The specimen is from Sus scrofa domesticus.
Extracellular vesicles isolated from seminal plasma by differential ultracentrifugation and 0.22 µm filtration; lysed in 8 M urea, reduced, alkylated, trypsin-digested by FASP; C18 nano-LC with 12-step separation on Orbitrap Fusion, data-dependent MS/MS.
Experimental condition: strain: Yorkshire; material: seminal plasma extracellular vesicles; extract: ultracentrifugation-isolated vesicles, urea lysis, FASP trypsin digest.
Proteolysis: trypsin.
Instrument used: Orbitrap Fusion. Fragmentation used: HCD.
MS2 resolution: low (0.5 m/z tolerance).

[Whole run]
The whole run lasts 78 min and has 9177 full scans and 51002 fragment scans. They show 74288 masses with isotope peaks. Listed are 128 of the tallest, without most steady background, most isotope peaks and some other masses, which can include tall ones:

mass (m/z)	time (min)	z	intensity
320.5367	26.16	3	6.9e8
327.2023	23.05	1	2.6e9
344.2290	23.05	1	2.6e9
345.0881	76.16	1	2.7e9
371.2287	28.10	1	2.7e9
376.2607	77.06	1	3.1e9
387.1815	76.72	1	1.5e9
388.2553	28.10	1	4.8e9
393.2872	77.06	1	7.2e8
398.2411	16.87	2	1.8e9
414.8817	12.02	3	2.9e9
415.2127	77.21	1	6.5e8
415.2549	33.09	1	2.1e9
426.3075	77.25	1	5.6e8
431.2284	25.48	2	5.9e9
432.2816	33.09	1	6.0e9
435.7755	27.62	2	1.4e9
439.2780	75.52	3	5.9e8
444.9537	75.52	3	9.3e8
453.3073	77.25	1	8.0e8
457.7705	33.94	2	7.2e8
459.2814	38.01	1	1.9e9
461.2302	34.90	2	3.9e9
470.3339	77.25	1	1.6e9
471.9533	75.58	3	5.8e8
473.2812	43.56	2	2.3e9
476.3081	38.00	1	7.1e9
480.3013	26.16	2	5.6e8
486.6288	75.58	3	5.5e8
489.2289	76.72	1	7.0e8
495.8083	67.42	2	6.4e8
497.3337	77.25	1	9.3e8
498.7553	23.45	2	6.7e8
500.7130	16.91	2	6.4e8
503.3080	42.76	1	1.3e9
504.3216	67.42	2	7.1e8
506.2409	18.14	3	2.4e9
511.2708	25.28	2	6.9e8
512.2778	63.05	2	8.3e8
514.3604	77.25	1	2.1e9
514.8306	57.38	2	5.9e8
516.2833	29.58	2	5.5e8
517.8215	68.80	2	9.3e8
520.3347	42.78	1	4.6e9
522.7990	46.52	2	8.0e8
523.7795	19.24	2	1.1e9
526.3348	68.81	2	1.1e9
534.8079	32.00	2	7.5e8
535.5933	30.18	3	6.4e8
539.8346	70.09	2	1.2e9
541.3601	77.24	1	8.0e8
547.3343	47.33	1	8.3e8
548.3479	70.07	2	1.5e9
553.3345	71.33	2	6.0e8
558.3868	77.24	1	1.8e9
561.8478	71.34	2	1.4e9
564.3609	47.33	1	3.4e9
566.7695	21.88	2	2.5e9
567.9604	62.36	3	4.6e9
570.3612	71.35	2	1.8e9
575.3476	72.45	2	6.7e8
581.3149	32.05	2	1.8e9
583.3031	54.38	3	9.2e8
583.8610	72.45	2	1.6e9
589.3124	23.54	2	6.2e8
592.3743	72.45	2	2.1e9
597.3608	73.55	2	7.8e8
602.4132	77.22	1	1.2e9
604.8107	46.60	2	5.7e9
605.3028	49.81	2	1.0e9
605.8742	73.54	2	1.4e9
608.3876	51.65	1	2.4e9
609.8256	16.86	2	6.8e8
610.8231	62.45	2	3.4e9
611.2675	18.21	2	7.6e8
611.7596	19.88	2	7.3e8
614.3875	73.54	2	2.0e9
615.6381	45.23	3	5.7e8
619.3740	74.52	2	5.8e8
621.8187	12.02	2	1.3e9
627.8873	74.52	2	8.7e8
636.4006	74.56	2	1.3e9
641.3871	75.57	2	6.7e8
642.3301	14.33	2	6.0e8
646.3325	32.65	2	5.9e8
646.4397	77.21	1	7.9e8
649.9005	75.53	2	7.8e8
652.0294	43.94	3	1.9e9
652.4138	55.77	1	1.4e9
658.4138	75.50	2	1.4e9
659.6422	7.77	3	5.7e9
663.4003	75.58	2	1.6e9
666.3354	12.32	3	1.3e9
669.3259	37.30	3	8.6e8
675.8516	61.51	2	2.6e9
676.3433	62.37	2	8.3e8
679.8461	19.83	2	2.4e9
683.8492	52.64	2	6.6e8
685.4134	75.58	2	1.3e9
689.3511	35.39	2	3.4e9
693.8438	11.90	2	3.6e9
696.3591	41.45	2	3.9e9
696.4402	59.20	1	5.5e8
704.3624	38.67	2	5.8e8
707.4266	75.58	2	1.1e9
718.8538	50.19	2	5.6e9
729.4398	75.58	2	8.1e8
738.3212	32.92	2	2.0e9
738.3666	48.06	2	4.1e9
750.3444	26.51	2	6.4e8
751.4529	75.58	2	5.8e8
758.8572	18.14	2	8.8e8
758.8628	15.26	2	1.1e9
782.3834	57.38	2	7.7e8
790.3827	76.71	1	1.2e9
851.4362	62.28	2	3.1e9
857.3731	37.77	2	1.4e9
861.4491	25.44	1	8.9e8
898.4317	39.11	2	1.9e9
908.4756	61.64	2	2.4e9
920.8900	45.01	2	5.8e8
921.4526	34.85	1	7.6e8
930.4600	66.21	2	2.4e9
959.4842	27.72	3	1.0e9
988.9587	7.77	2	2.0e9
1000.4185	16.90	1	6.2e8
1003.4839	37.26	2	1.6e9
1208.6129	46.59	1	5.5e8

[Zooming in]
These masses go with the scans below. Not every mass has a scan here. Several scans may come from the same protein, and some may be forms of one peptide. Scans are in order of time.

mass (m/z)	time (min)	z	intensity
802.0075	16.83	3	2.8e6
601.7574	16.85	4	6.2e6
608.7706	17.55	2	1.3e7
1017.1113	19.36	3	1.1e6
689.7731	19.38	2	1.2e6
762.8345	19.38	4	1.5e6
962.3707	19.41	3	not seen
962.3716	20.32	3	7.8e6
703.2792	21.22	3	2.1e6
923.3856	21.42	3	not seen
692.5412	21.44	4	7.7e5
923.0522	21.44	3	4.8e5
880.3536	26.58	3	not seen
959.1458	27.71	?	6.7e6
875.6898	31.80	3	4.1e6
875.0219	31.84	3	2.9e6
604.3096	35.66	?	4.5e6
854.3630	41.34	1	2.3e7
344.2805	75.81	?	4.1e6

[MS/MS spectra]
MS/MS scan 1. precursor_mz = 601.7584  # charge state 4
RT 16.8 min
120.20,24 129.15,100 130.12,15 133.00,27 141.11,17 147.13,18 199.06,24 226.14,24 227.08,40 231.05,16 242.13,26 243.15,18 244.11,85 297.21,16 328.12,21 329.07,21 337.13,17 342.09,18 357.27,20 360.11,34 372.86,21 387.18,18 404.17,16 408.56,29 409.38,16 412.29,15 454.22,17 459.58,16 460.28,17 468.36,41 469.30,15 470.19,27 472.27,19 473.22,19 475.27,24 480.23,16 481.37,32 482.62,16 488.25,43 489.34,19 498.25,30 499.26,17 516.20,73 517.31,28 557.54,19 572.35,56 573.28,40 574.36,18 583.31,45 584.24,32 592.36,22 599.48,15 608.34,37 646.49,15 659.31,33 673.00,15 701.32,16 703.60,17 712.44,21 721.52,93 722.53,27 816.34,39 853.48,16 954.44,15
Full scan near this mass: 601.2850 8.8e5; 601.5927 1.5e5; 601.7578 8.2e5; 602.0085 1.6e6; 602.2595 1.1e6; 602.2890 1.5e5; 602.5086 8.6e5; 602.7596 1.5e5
Identified fragments:
147.13  y1
244.11  y2
404.17  y3
475.27  y4
572.35  y5
659.31  y6
853.48  y8
954.44  y9
608.34  y11(2+)
673.00  y12(2+)
721.52  y13(2+)
481.37  y13(3+)
703.60  y18(3+)
297.21  b3
412.29  b4
701.32  b6
816.34  b7
129.15  y1-H2O
226.14  y2-H2O
387.18  y3-NH3
141.11  a2
120.20  immonium F
Peptide: PAKDEC[+57.0215]DFPETC[+57.0215]TGHSPAC[+57.0215]PK 99%
Protein: ADAM metallopeptidase domain 7 (A0A8D1N3J4)

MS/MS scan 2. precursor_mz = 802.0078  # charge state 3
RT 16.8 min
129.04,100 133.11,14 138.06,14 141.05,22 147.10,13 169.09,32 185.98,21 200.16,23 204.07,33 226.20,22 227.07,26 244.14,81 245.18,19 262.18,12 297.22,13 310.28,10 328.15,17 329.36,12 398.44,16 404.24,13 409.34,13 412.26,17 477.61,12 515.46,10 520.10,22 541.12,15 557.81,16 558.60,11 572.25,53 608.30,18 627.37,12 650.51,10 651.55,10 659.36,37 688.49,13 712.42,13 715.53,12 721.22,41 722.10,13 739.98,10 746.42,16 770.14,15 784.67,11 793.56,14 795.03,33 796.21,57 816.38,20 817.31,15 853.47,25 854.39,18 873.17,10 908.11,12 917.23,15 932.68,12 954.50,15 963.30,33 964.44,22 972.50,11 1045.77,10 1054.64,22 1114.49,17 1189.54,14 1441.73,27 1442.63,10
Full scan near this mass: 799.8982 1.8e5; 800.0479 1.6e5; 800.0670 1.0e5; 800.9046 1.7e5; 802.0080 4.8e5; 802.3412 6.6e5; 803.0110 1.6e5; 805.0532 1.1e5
Same neutral mass as scan 1, at another charge and at about the same time. Recurring here: that scan's y1, y2, y3, y5, y6, y8, y9 and y11(2+).
Identified fragments:
147.10  y1
244.14  y2
404.24  y3
572.25  y5
659.36  y6
853.47  y8
954.50  y9
1114.49  y10
557.81  y10(2+)
608.30  y11(2+)
1441.73  y13
795.03  y14(2+)
932.68  y16(2+)
1054.64  y18(2+)
169.09  b2
297.22  b3
412.26  b4
816.38  b7
963.30  b8
1189.54  b10
917.23  b16(2+)
129.04  y1-H2O
226.20  y2-H2O
712.42  y13-H2O(2+)
908.11  b16-H2O(2+)
141.05  a2
721.22  y13(2+) or b19(3+)
964.44  b8 13C
1442.63  y13 13C
Peptide: PAKDEC[+57.0215]DFPETC[+57.0215]TGHSPAC[+57.0215]PK 99%
Protein: ADAM metallopeptidase domain 7 (A0A8D1N3J4)

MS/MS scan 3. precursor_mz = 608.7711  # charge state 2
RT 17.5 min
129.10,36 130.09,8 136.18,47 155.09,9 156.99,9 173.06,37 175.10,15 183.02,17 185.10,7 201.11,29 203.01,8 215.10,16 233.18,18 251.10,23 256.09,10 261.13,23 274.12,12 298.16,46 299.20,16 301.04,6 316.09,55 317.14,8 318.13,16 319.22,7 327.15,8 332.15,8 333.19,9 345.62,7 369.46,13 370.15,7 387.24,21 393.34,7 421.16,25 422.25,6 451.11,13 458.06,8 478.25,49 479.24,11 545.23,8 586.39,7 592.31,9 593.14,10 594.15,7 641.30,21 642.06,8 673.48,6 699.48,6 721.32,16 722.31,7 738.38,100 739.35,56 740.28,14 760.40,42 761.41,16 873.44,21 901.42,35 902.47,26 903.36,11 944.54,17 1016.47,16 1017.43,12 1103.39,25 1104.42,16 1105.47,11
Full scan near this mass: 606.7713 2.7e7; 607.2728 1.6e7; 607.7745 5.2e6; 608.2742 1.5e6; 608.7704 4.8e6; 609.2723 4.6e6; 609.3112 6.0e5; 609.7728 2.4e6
Identified fragments:
261.13  y2
318.13  y3
478.25  y4
641.30  y5
738.38  y6
901.42  y7
1016.47  y8
1103.39  y9
201.11  b2
316.09  b3
479.24  b4
129.10  y1-H2O
301.04  y3-NH3
298.16  b3-H2O
173.06  a2
721.32  b6-H2O or y6-NH3
136.18  immonium Y
902.47  y7 13C
1017.43  y8 13C
1104.42  y9 13C
Peptide: LSDYPYC[+57.0215]GNK 99%
Protein: ADAM metallopeptidase domain 7 (A0A8D1N3J4)

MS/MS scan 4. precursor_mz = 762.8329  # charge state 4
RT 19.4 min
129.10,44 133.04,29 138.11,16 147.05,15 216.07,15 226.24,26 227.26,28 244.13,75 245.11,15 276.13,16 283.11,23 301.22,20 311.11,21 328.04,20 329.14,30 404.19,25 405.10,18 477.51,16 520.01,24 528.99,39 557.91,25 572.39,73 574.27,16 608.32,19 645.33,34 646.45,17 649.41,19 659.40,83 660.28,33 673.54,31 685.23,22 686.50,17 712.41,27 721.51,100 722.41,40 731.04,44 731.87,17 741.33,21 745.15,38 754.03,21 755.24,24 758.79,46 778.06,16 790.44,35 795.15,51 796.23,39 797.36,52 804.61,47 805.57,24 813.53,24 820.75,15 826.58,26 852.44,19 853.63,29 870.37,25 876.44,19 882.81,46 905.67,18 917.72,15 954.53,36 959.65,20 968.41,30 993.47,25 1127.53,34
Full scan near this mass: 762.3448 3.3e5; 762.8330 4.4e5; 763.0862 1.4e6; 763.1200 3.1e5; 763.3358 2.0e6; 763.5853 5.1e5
Compared with scan 1, the neutral mass is about 644.30 Da heavier. Shared peaks include that scan's y1, y2, y3, y5, y6, y9, y11(2+) and y13(2+).
Identified fragments:
147.05  y1
244.13  y2
404.19  y3
572.39  y5
659.40  y6
954.53  y9
557.91  y10(2+)
608.32  y11(2+)
721.51  y13(2+)
795.15  y14(2+)
852.44  y15(2+)
993.47  y26(3+)
129.10  b2
216.07  b3
329.14  b4
645.33  b6
813.53  b8
528.99  b10(2+)
673.54  b12(2+)
731.04  b13(2+)
804.61  b14(2+)
917.72  b16(2+)
826.58  b22(3+)
226.24  y2-H2O
227.26  y2-NH3
311.11  b4-H2O
301.22  a4
968.41  b17(2+) or b26(3+)
646.45  b6 13C
660.28  y6 13C
Peptide: AGSLC[+57.0215]RPAKDEC[+57.0215]DFPETC[+57.0215]TGHSPAC[+57.0215]PK 99%
Protein: ADAM metallopeptidase domain 7 (A0A8D1N3J4)

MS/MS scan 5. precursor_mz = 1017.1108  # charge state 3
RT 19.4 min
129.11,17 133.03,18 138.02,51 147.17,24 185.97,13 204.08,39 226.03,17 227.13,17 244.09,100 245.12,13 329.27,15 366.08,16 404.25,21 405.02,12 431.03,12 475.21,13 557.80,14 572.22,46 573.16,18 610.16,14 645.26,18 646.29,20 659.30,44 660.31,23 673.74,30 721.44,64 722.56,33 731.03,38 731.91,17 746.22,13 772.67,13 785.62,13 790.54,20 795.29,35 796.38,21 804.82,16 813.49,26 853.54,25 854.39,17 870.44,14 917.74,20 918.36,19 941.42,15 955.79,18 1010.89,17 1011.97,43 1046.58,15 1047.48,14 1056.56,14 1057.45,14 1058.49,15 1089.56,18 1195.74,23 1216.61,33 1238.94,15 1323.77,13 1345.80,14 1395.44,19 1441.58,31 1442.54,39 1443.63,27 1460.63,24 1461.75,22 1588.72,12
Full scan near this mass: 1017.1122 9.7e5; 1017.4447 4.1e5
Identified fragments:
147.17  y1
244.09  y2
404.25  y3
475.21  y4
572.22  y5
659.30  y6
557.80  y10(2+)
1441.58  y13
721.44  y13(2+)
1588.72  y14
129.11  b2
329.27  b4
645.26  b6
813.49  b8
941.42  b9
1056.56  b10
673.74  b12(2+)
731.03  b13(2+)
804.82  b14(2+)
917.74  b16(2+)
1195.74  b21(2+)
1238.94  b22(2+)
1089.56  b19-H2O(2+)
795.29  y14(2+) or b14-H2O(2+)
1442.54  b26-H2O(2+) or b13-H2O
1460.63  b13 or y25(2+)
1010.89  precursor-H2O(3+)
573.16  y5 13C
660.31  y6 13C
Peptide: AGSLC[+57.0215]RPAKDEC[+57.0215]DFPETC[+57.0215]TGHSPAC[+57.0215]PK with an M+1 precursor 99%
Protein: ADAM metallopeptidase domain 7 (A0A8D1N3J4)

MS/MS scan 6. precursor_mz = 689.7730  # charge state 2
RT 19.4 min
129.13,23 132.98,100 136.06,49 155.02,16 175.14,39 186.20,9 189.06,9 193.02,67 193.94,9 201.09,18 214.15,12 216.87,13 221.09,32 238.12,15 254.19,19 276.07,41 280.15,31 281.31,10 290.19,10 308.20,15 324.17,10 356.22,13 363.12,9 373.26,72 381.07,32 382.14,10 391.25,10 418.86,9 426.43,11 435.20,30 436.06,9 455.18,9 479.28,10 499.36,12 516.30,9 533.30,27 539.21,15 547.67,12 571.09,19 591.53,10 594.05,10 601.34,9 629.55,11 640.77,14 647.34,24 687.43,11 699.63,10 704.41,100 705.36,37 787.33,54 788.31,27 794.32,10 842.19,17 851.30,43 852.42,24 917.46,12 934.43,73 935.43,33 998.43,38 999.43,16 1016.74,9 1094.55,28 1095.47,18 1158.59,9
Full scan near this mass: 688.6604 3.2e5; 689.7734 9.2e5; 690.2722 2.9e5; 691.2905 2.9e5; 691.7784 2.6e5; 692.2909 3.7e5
Identified fragments:
175.14  y1
276.07  y2
373.26  y3
533.30  y4
647.34  y5
324.17  y5(2+)
704.41  y6
851.30  y7
426.43  y7(2+)
998.43  y8
1158.59  y9
221.09  b2
381.07  b3
356.22  y3-NH3
363.12  b3-H2O
193.02  a2
136.06  immonium Y
382.14  b3 13C
705.36  y6 13C
852.42  y7 13C
999.43  y8 13C
Peptide: GYC[+57.0215]FM[+15.9949]GNC[+57.0215]PTR 99%
Protein: ADAM metallopeptidase domain 7 (A0A8D1N3J4)

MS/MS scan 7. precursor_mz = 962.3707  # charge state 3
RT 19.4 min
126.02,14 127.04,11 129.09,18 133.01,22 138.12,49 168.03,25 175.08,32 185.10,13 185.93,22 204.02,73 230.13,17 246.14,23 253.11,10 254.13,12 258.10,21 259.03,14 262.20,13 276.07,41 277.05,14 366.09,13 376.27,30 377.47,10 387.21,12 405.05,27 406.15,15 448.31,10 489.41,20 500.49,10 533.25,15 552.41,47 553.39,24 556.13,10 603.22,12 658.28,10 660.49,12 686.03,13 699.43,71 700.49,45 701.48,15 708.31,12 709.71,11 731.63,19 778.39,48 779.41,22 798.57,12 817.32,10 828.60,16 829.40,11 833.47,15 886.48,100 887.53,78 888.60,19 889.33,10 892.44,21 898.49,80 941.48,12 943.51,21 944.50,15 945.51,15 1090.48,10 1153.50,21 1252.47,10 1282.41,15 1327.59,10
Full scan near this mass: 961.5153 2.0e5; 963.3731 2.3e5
Identified fragments:
175.08  y1
246.14  y2
778.39  y6
892.44  y7
1153.50  y9
1282.41  y10
658.28  b6
779.41  y6 13C
Peptide: KLDDGEEC[+57.0215]DC[+57.0215]GPVQEC[+57.0215]TNPC[+57.0215]C[+57.0215]DAR 90%
Protein: ADAM metallopeptidase domain 7 (A0A8D1N3J4)

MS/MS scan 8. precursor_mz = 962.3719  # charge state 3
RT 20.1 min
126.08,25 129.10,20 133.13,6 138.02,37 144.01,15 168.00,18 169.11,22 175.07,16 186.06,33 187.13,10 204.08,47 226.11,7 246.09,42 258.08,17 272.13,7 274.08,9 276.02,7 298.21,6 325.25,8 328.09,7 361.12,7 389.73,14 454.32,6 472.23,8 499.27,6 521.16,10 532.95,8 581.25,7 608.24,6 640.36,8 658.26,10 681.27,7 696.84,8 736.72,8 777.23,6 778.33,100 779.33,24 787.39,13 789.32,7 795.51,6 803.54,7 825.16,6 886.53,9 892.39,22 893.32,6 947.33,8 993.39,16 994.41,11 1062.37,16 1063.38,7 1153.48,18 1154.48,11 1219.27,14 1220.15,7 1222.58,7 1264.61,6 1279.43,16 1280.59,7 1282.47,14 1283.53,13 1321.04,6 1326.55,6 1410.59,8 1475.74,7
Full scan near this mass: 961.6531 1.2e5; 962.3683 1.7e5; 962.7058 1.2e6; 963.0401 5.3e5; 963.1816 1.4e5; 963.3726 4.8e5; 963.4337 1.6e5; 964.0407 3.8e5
Same precursor as scan 7. Recurring here: that scan's b6, y1, y2, y6, y7, y9 and y10.
Identified fragments:
175.07  y1
246.09  y2
361.12  y3
521.16  y4
681.27  y5
778.33  y6
389.73  y6(2+)
892.39  y7
993.39  y8
1153.48  y9
1282.47  y10
1410.59  y11
472.23  b4
658.26  b6
787.39  b7
1062.37  b9
1222.58  b10
1279.43  b11
1475.74  b13
454.32  b4-H2O
640.36  b11(2+) or b6-H2O
947.33  b8 or b16(2+)
779.33  y6 13C
893.32  y7 13C
994.41  y8 13C
1063.38  b9 13C
1154.48  y9 13C
1280.59  b11 13C
1283.53  y10 13C
Peptide: KLDDGEEC[+57.0215]DC[+57.0215]GPVQEC[+57.0215]TNPC[+57.0215]C[+57.0215]DAR 99%
Protein: ADAM metallopeptidase domain 7 (A0A8D1N3J4)

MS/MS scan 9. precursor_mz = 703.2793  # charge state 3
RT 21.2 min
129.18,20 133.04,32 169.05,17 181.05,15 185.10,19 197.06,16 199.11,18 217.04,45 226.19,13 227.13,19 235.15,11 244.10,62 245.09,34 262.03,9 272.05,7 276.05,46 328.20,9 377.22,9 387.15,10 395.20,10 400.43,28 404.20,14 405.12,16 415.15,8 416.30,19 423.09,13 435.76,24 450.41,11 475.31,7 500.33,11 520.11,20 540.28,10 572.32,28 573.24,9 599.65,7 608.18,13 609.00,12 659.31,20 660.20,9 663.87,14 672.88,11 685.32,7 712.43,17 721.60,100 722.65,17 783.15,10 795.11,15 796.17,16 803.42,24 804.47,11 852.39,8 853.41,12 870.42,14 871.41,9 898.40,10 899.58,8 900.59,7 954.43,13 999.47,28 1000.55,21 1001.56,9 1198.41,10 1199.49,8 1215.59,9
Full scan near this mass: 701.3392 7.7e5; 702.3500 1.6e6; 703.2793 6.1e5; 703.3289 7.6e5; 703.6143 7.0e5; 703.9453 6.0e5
Against scan 2, this peptide measures about 296.19 Da lighter. Shared peaks include that scan's y2, y3, y5, y6, y8, y9, y11(2+) and y14(2+). Shifted by that mass: that scan's b7 to 520.11 (b4 here).
Identified fragments:
244.10  y2
404.20  y3
475.31  y4
572.32  y5
659.31  y6
853.41  y8
954.43  y9
1215.59  y11
608.18  y11(2+)
672.88  y12(2+)
721.60  y13(2+)
795.11  y14(2+)
852.39  y15(2+)
405.12  b3
520.11  b4
226.19  y2-H2O
712.43  y13-H2O(2+)
217.04  a2
227.13  y2-NH3 or b2-H2O
387.15  y3-NH3 or b3-H2O
573.24  y5 13C
660.20  y6 13C
Peptide: DEC[+57.0215]DFPETC[+57.0215]TGHSPAC[+57.0215]PK 99%
Protein: ADAM metallopeptidase domain 7 (A0A8D1N3J4)

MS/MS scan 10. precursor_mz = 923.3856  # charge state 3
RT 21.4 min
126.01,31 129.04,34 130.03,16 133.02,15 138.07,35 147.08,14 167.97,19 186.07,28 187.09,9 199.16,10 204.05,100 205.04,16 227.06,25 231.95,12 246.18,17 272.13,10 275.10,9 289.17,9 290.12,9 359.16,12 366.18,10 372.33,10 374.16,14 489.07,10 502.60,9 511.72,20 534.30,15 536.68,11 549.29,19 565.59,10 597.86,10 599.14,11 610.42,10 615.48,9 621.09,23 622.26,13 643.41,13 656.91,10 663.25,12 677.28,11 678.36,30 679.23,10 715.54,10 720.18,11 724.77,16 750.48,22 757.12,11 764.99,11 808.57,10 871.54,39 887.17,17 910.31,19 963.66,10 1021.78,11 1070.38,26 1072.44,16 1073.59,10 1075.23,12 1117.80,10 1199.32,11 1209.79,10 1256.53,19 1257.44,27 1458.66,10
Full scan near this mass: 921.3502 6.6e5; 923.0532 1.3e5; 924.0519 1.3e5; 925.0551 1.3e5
Identified fragments:
147.08  y1
246.18  y2
374.16  y3
534.30  y4
750.48  y6
910.31  y7
1070.38  y8
1199.32  y9
1256.53  y10
289.17  b2
549.29  b4
275.10  b4(2+)
677.28  b5
1117.80  b18(2+)
129.04  y1-H2O
272.13  b2-NH3
Peptide: KC[+57.0215]M[+15.9949]LKPEFTC[+57.0215]AEGEC[+57.0215]C[+57.0215]ESC[+57.0215]QVK with an M+1 precursor 99%
Protein: ADAM metallopeptidase domain 7 (A0A8D1N3J4)

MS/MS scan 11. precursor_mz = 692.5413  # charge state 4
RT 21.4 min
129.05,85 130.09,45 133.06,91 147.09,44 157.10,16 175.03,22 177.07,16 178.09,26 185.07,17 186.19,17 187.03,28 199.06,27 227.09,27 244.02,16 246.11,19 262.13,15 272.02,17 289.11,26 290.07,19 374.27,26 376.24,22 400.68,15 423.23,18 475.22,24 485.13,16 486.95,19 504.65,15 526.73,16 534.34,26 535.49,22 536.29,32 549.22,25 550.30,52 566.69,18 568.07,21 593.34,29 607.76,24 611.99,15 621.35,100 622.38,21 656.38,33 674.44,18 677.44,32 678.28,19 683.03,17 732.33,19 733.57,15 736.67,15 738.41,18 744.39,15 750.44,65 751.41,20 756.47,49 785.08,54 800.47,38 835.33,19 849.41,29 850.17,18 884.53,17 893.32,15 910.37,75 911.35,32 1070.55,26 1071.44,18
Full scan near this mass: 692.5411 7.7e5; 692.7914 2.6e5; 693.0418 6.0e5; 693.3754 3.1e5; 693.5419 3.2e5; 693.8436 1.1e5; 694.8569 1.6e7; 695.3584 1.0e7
Identified fragments:
147.09  y1
246.11  y2
374.27  y3
534.34  y4
621.35  y5
750.44  y6
910.37  y7
1070.55  y8
289.11  b2
549.22  b4
677.44  b5
656.38  b10(2+)
756.47  b12(2+)
785.08  b13(2+)
849.41  b14(2+)
129.05  y1-H2O
732.33  y6-H2O
893.32  y7-NH3
683.03  b11-H2O(2+)
622.38  y5 13C
751.41  y6 13C
911.35  y7 13C
1071.44  y8 13C
Peptide: KC[+57.0215]M[+15.9949]LKPEFTC[+57.0215]AEGEC[+57.0215]C[+57.0215]ESC[+57.0215]QVK 99%
Protein: ADAM metallopeptidase domain 7 (A0A8D1N3J4)

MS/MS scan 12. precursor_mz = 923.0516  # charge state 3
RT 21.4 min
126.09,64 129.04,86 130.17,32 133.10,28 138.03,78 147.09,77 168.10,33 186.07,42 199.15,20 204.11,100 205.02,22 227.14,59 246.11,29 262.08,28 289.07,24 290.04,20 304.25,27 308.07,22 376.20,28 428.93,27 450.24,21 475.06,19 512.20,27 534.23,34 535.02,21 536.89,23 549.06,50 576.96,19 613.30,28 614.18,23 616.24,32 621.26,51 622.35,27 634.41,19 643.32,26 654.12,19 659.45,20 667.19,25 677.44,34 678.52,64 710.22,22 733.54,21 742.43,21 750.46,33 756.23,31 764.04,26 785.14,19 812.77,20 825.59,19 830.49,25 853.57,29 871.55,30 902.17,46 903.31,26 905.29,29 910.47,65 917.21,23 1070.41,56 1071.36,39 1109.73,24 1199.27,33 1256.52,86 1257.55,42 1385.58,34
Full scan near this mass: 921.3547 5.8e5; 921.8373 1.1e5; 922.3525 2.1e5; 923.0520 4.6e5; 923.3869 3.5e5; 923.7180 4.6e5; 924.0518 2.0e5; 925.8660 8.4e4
The same neutral mass as scan 11, at another charge and at about the same time. Recurring here: scan 11's b13(2+), y1, y2, y4, y5, y6, y7 and y8.
Identified fragments:
147.09  y1
246.11  y2
534.23  y4
621.26  y5
750.46  y6
910.47  y7
1070.41  y8
1199.27  y9
1256.52  y10
1385.58  y11
289.07  b2
549.06  b4
677.44  b5
756.23  b12(2+)
785.14  b13(2+)
129.04  y1-H2O
659.45  b5-H2O
917.21  precursor-H2O(3+)
622.35  y5 13C
1071.36  y8 13C
1257.55  y10 13C
Peptide: KC[+57.0215]M[+15.9949]LKPEFTC[+57.0215]AEGEC[+57.0215]C[+57.0215]ESC[+57.0215]QVK 99%
Protein: ADAM metallopeptidase domain 7 (A0A8D1N3J4)

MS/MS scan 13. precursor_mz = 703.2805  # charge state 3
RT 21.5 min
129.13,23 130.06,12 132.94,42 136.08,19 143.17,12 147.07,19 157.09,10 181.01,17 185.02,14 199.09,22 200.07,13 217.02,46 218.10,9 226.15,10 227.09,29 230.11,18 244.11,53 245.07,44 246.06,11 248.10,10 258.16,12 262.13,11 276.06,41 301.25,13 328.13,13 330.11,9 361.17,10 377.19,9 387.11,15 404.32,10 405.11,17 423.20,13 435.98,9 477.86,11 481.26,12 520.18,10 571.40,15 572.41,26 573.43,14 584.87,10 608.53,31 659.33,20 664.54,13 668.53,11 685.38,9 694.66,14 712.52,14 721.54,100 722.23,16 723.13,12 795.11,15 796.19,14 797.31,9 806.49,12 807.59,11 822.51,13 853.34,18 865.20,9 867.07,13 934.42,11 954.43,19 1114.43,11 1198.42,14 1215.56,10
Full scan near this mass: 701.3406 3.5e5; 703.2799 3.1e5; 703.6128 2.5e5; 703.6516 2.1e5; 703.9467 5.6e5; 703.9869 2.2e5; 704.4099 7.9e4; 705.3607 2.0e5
Same precursor as scan 9 and at about the same time. Shared peaks include scan 9's y5, y6, y8, y9, y11, y11(2+), y13(2+) and y14(2+).
Identified fragments:
147.07  y1
244.11  y2
404.32  y3
572.41  y5
659.33  y6
330.11  y6(2+)
853.34  y8
954.43  y9
477.86  y9(2+)
1114.43  y10
1215.56  y11
608.53  y11(2+)
721.54  y13(2+)
795.11  y14(2+)
405.11  b3
520.18  b4
129.13  y1-H2O
226.15  y2-H2O
217.02  a2
377.19  a3
227.09  b2-H2O or y2-NH3
387.11  b3-H2O or y3-NH3
Peptide: DEC[+57.0215]DFPETC[+57.0215]TGHSPAC[+57.0215]PK 99%
Protein: ADAM metallopeptidase domain 7 (A0A8D1N3J4)

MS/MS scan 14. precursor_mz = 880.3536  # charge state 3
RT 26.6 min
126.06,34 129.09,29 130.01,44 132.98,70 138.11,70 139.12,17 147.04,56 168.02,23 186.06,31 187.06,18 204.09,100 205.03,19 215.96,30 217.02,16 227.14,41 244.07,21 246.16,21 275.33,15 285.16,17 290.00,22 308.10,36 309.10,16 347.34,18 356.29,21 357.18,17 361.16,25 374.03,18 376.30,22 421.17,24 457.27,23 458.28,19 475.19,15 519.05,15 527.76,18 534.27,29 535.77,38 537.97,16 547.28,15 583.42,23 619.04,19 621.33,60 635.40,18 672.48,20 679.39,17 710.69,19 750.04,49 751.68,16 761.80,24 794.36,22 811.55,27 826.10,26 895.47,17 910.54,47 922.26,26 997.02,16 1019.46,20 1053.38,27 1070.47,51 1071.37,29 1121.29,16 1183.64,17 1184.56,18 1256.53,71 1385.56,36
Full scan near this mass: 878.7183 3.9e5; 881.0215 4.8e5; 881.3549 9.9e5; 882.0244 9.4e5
Against scan 12, the neutral mass is about 128.09 Da lighter. Shared peaks include scan 12's y1, y2, y4, y5, y7, y8, y10 and y11. Shifted by that mass: scan 12's b4 to 421.17 (b3 here).
Identified fragments:
147.04  y1
246.16  y2
534.27  y4
621.33  y5
910.54  y7
1070.47  y8
535.77  y8(2+)
1256.53  y10
1385.56  y11
308.10  b2
421.17  b3
275.33  b4(2+)
1183.64  b9
129.09  y1-H2O
356.29  y3-H2O
290.00  b2-H2O
619.04  b10-H2O(2+)
132.98  a1
1053.38  b17(2+) or y8-NH3
1071.37  y8 13C
Peptide: C[+57.0215]M[+15.9949]LKPEFTC[+57.0215]AEGEC[+57.0215]C[+57.0215]ESC[+57.0215]QVK 99%
Protein: ADAM metallopeptidase domain 7 (A0A8D1N3J4)

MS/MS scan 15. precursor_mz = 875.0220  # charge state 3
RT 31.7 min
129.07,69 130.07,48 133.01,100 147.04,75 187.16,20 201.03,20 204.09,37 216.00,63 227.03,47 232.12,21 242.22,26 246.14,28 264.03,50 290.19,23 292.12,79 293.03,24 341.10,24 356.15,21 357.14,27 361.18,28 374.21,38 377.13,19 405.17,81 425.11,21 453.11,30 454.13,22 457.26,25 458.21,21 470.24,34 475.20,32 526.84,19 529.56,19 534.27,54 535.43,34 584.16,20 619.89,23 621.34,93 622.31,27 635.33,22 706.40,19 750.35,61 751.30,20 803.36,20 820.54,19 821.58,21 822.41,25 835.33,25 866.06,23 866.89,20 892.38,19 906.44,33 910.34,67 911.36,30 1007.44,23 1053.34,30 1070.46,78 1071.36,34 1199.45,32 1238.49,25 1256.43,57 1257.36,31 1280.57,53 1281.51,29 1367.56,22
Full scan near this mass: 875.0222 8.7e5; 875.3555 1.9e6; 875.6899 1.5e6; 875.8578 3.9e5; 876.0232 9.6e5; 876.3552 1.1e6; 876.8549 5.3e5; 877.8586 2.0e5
Relative to scan 14, this peptide measures about 15.99 Da lighter. Shared peaks include that scan's y1, y2, y4, y5, y7, y8 and y10. Moved by the same mass: that scan's b2 to 292.12, b3 to 405.17.
Identified fragments:
147.04  y1
246.14  y2
374.21  y3
534.27  y4
621.34  y5
750.35  y6
910.34  y7
1070.46  y8
1199.45  y9
1256.43  y10
292.12  b2
405.17  b3
906.44  b7
1007.44  b8
584.16  b9(2+)
1238.49  b10
1367.56  b11
129.07  y1-H2O
356.15  y3-H2O
357.14  y3-NH3
892.38  y7-H2O
1053.34  y8-NH3
133.01  a1
264.03  a2
377.13  a3
619.89  b10(2+) or y10-H2O(2+)
622.31  y5 13C
751.30  y6 13C
911.36  y7 13C
1071.36  y8 13C
1257.36  y10 13C
Peptide: C[+57.0215]MLKPEFTC[+57.0215]AEGEC[+57.0215]C[+57.0215]ESC[+57.0215]QVK 99%
Protein: ADAM metallopeptidase domain 7 (A0A8D1N3J4)

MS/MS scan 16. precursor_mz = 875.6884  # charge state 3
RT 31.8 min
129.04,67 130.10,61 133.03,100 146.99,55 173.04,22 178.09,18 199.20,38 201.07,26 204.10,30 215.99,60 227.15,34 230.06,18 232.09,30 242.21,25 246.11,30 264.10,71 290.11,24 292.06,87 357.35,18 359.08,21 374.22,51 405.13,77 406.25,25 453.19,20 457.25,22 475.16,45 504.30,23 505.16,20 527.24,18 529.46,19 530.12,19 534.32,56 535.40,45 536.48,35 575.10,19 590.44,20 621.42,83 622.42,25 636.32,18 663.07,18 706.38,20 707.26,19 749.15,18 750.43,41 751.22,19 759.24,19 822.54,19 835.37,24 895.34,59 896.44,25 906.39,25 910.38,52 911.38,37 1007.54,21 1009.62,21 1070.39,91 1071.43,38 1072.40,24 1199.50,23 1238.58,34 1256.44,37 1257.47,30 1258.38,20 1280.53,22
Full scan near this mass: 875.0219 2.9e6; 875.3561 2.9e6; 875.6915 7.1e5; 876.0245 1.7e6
Identified fragments:
146.99  y1
246.11  y2
374.22  y3
534.32  y4
621.42  y5
750.43  y6
910.38  y7
1070.39  y8
1199.50  y9
1256.44  y10
292.06  b2
405.13  b3
759.24  b6
906.39  b7
1007.54  b8
504.30  b8(2+)
1238.58  b10
129.04  y1-H2O
133.03  a1
264.10  a2
406.25  b3 13C
622.42  y5 13C
911.38  y7 13C
1071.43  y8 13C
1257.47  y10 13C
Peptide: C[+57.0215]MLKPEFTC[+57.0215]AEGEC[+57.0215]C[+57.0215]ESC[+57.0215]QVK with an M+2 precursor 99%
Protein: ADAM metallopeptidase domain 7 (A0A8D1N3J4)

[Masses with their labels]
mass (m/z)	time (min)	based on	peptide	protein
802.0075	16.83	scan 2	PAKDEC[+57.0215]DFPETC[+57.0215]TGHSPAC[+57.0215]PK	ADAM metallopeptidase domain 7 (A0A8D1N3J4)
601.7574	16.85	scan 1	PAKDEC[+57.0215]DFPETC[+57.0215]TGHSPAC[+57.0215]PK	ADAM metallopeptidase domain 7 (A0A8D1N3J4)
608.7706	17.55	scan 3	LSDYPYC[+57.0215]GNK	ADAM metallopeptidase domain 7 (A0A8D1N3J4)
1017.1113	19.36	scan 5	AGSLC[+57.0215]RPAKDEC[+57.0215]DFPETC[+57.0215]TGHSPAC[+57.0215]PK with an M+1 precursor	ADAM metallopeptidase domain 7 (A0A8D1N3J4)
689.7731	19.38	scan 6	GYC[+57.0215]FM[+15.9949]GNC[+57.0215]PTR	ADAM metallopeptidase domain 7 (A0A8D1N3J4)
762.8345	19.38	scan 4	AGSLC[+57.0215]RPAKDEC[+57.0215]DFPETC[+57.0215]TGHSPAC[+57.0215]PK	ADAM metallopeptidase domain 7 (A0A8D1N3J4)
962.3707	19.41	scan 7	KLDDGEEC[+57.0215]DC[+57.0215]GPVQEC[+57.0215]TNPC[+57.0215]C[+57.0215]DAR	ADAM metallopeptidase domain 7 (A0A8D1N3J4)
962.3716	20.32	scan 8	KLDDGEEC[+57.0215]DC[+57.0215]GPVQEC[+57.0215]TNPC[+57.0215]C[+57.0215]DAR	ADAM metallopeptidase domain 7 (A0A8D1N3J4)
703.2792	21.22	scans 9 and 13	DEC[+57.0215]DFPETC[+57.0215]TGHSPAC[+57.0215]PK	ADAM metallopeptidase domain 7 (A0A8D1N3J4)
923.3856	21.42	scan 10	KC[+57.0215]M[+15.9949]LKPEFTC[+57.0215]AEGEC[+57.0215]C[+57.0215]ESC[+57.0215]QVK with an M+1 precursor	ADAM metallopeptidase domain 7 (A0A8D1N3J4)
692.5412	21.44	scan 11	KC[+57.0215]M[+15.9949]LKPEFTC[+57.0215]AEGEC[+57.0215]C[+57.0215]ESC[+57.0215]QVK	ADAM metallopeptidase domain 7 (A0A8D1N3J4)
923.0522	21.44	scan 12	KC[+57.0215]M[+15.9949]LKPEFTC[+57.0215]AEGEC[+57.0215]C[+57.0215]ESC[+57.0215]QVK	ADAM metallopeptidase domain 7 (A0A8D1N3J4)
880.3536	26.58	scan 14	C[+57.0215]M[+15.9949]LKPEFTC[+57.0215]AEGEC[+57.0215]C[+57.0215]ESC[+57.0215]QVK	ADAM metallopeptidase domain 7 (A0A8D1N3J4)
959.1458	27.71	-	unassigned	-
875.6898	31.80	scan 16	C[+57.0215]MLKPEFTC[+57.0215]AEGEC[+57.0215]C[+57.0215]ESC[+57.0215]QVK with an M+2 precursor	ADAM metallopeptidase domain 7 (A0A8D1N3J4)
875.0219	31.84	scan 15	C[+57.0215]MLKPEFTC[+57.0215]AEGEC[+57.0215]C[+57.0215]ESC[+57.0215]QVK	ADAM metallopeptidase domain 7 (A0A8D1N3J4)
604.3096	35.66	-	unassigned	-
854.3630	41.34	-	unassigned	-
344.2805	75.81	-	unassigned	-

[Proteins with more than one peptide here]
- Scans 1, 2, 3, 4, 5, 6, 7, 8, 9, 10, 11, 12, 13, 14, 15 and 16: 8 peptides of ADAM metallopeptidase domain 7 (A0A8D1N3J4). These scans cover residues 398-453, 455-481 and 496-506 of its 790 residues.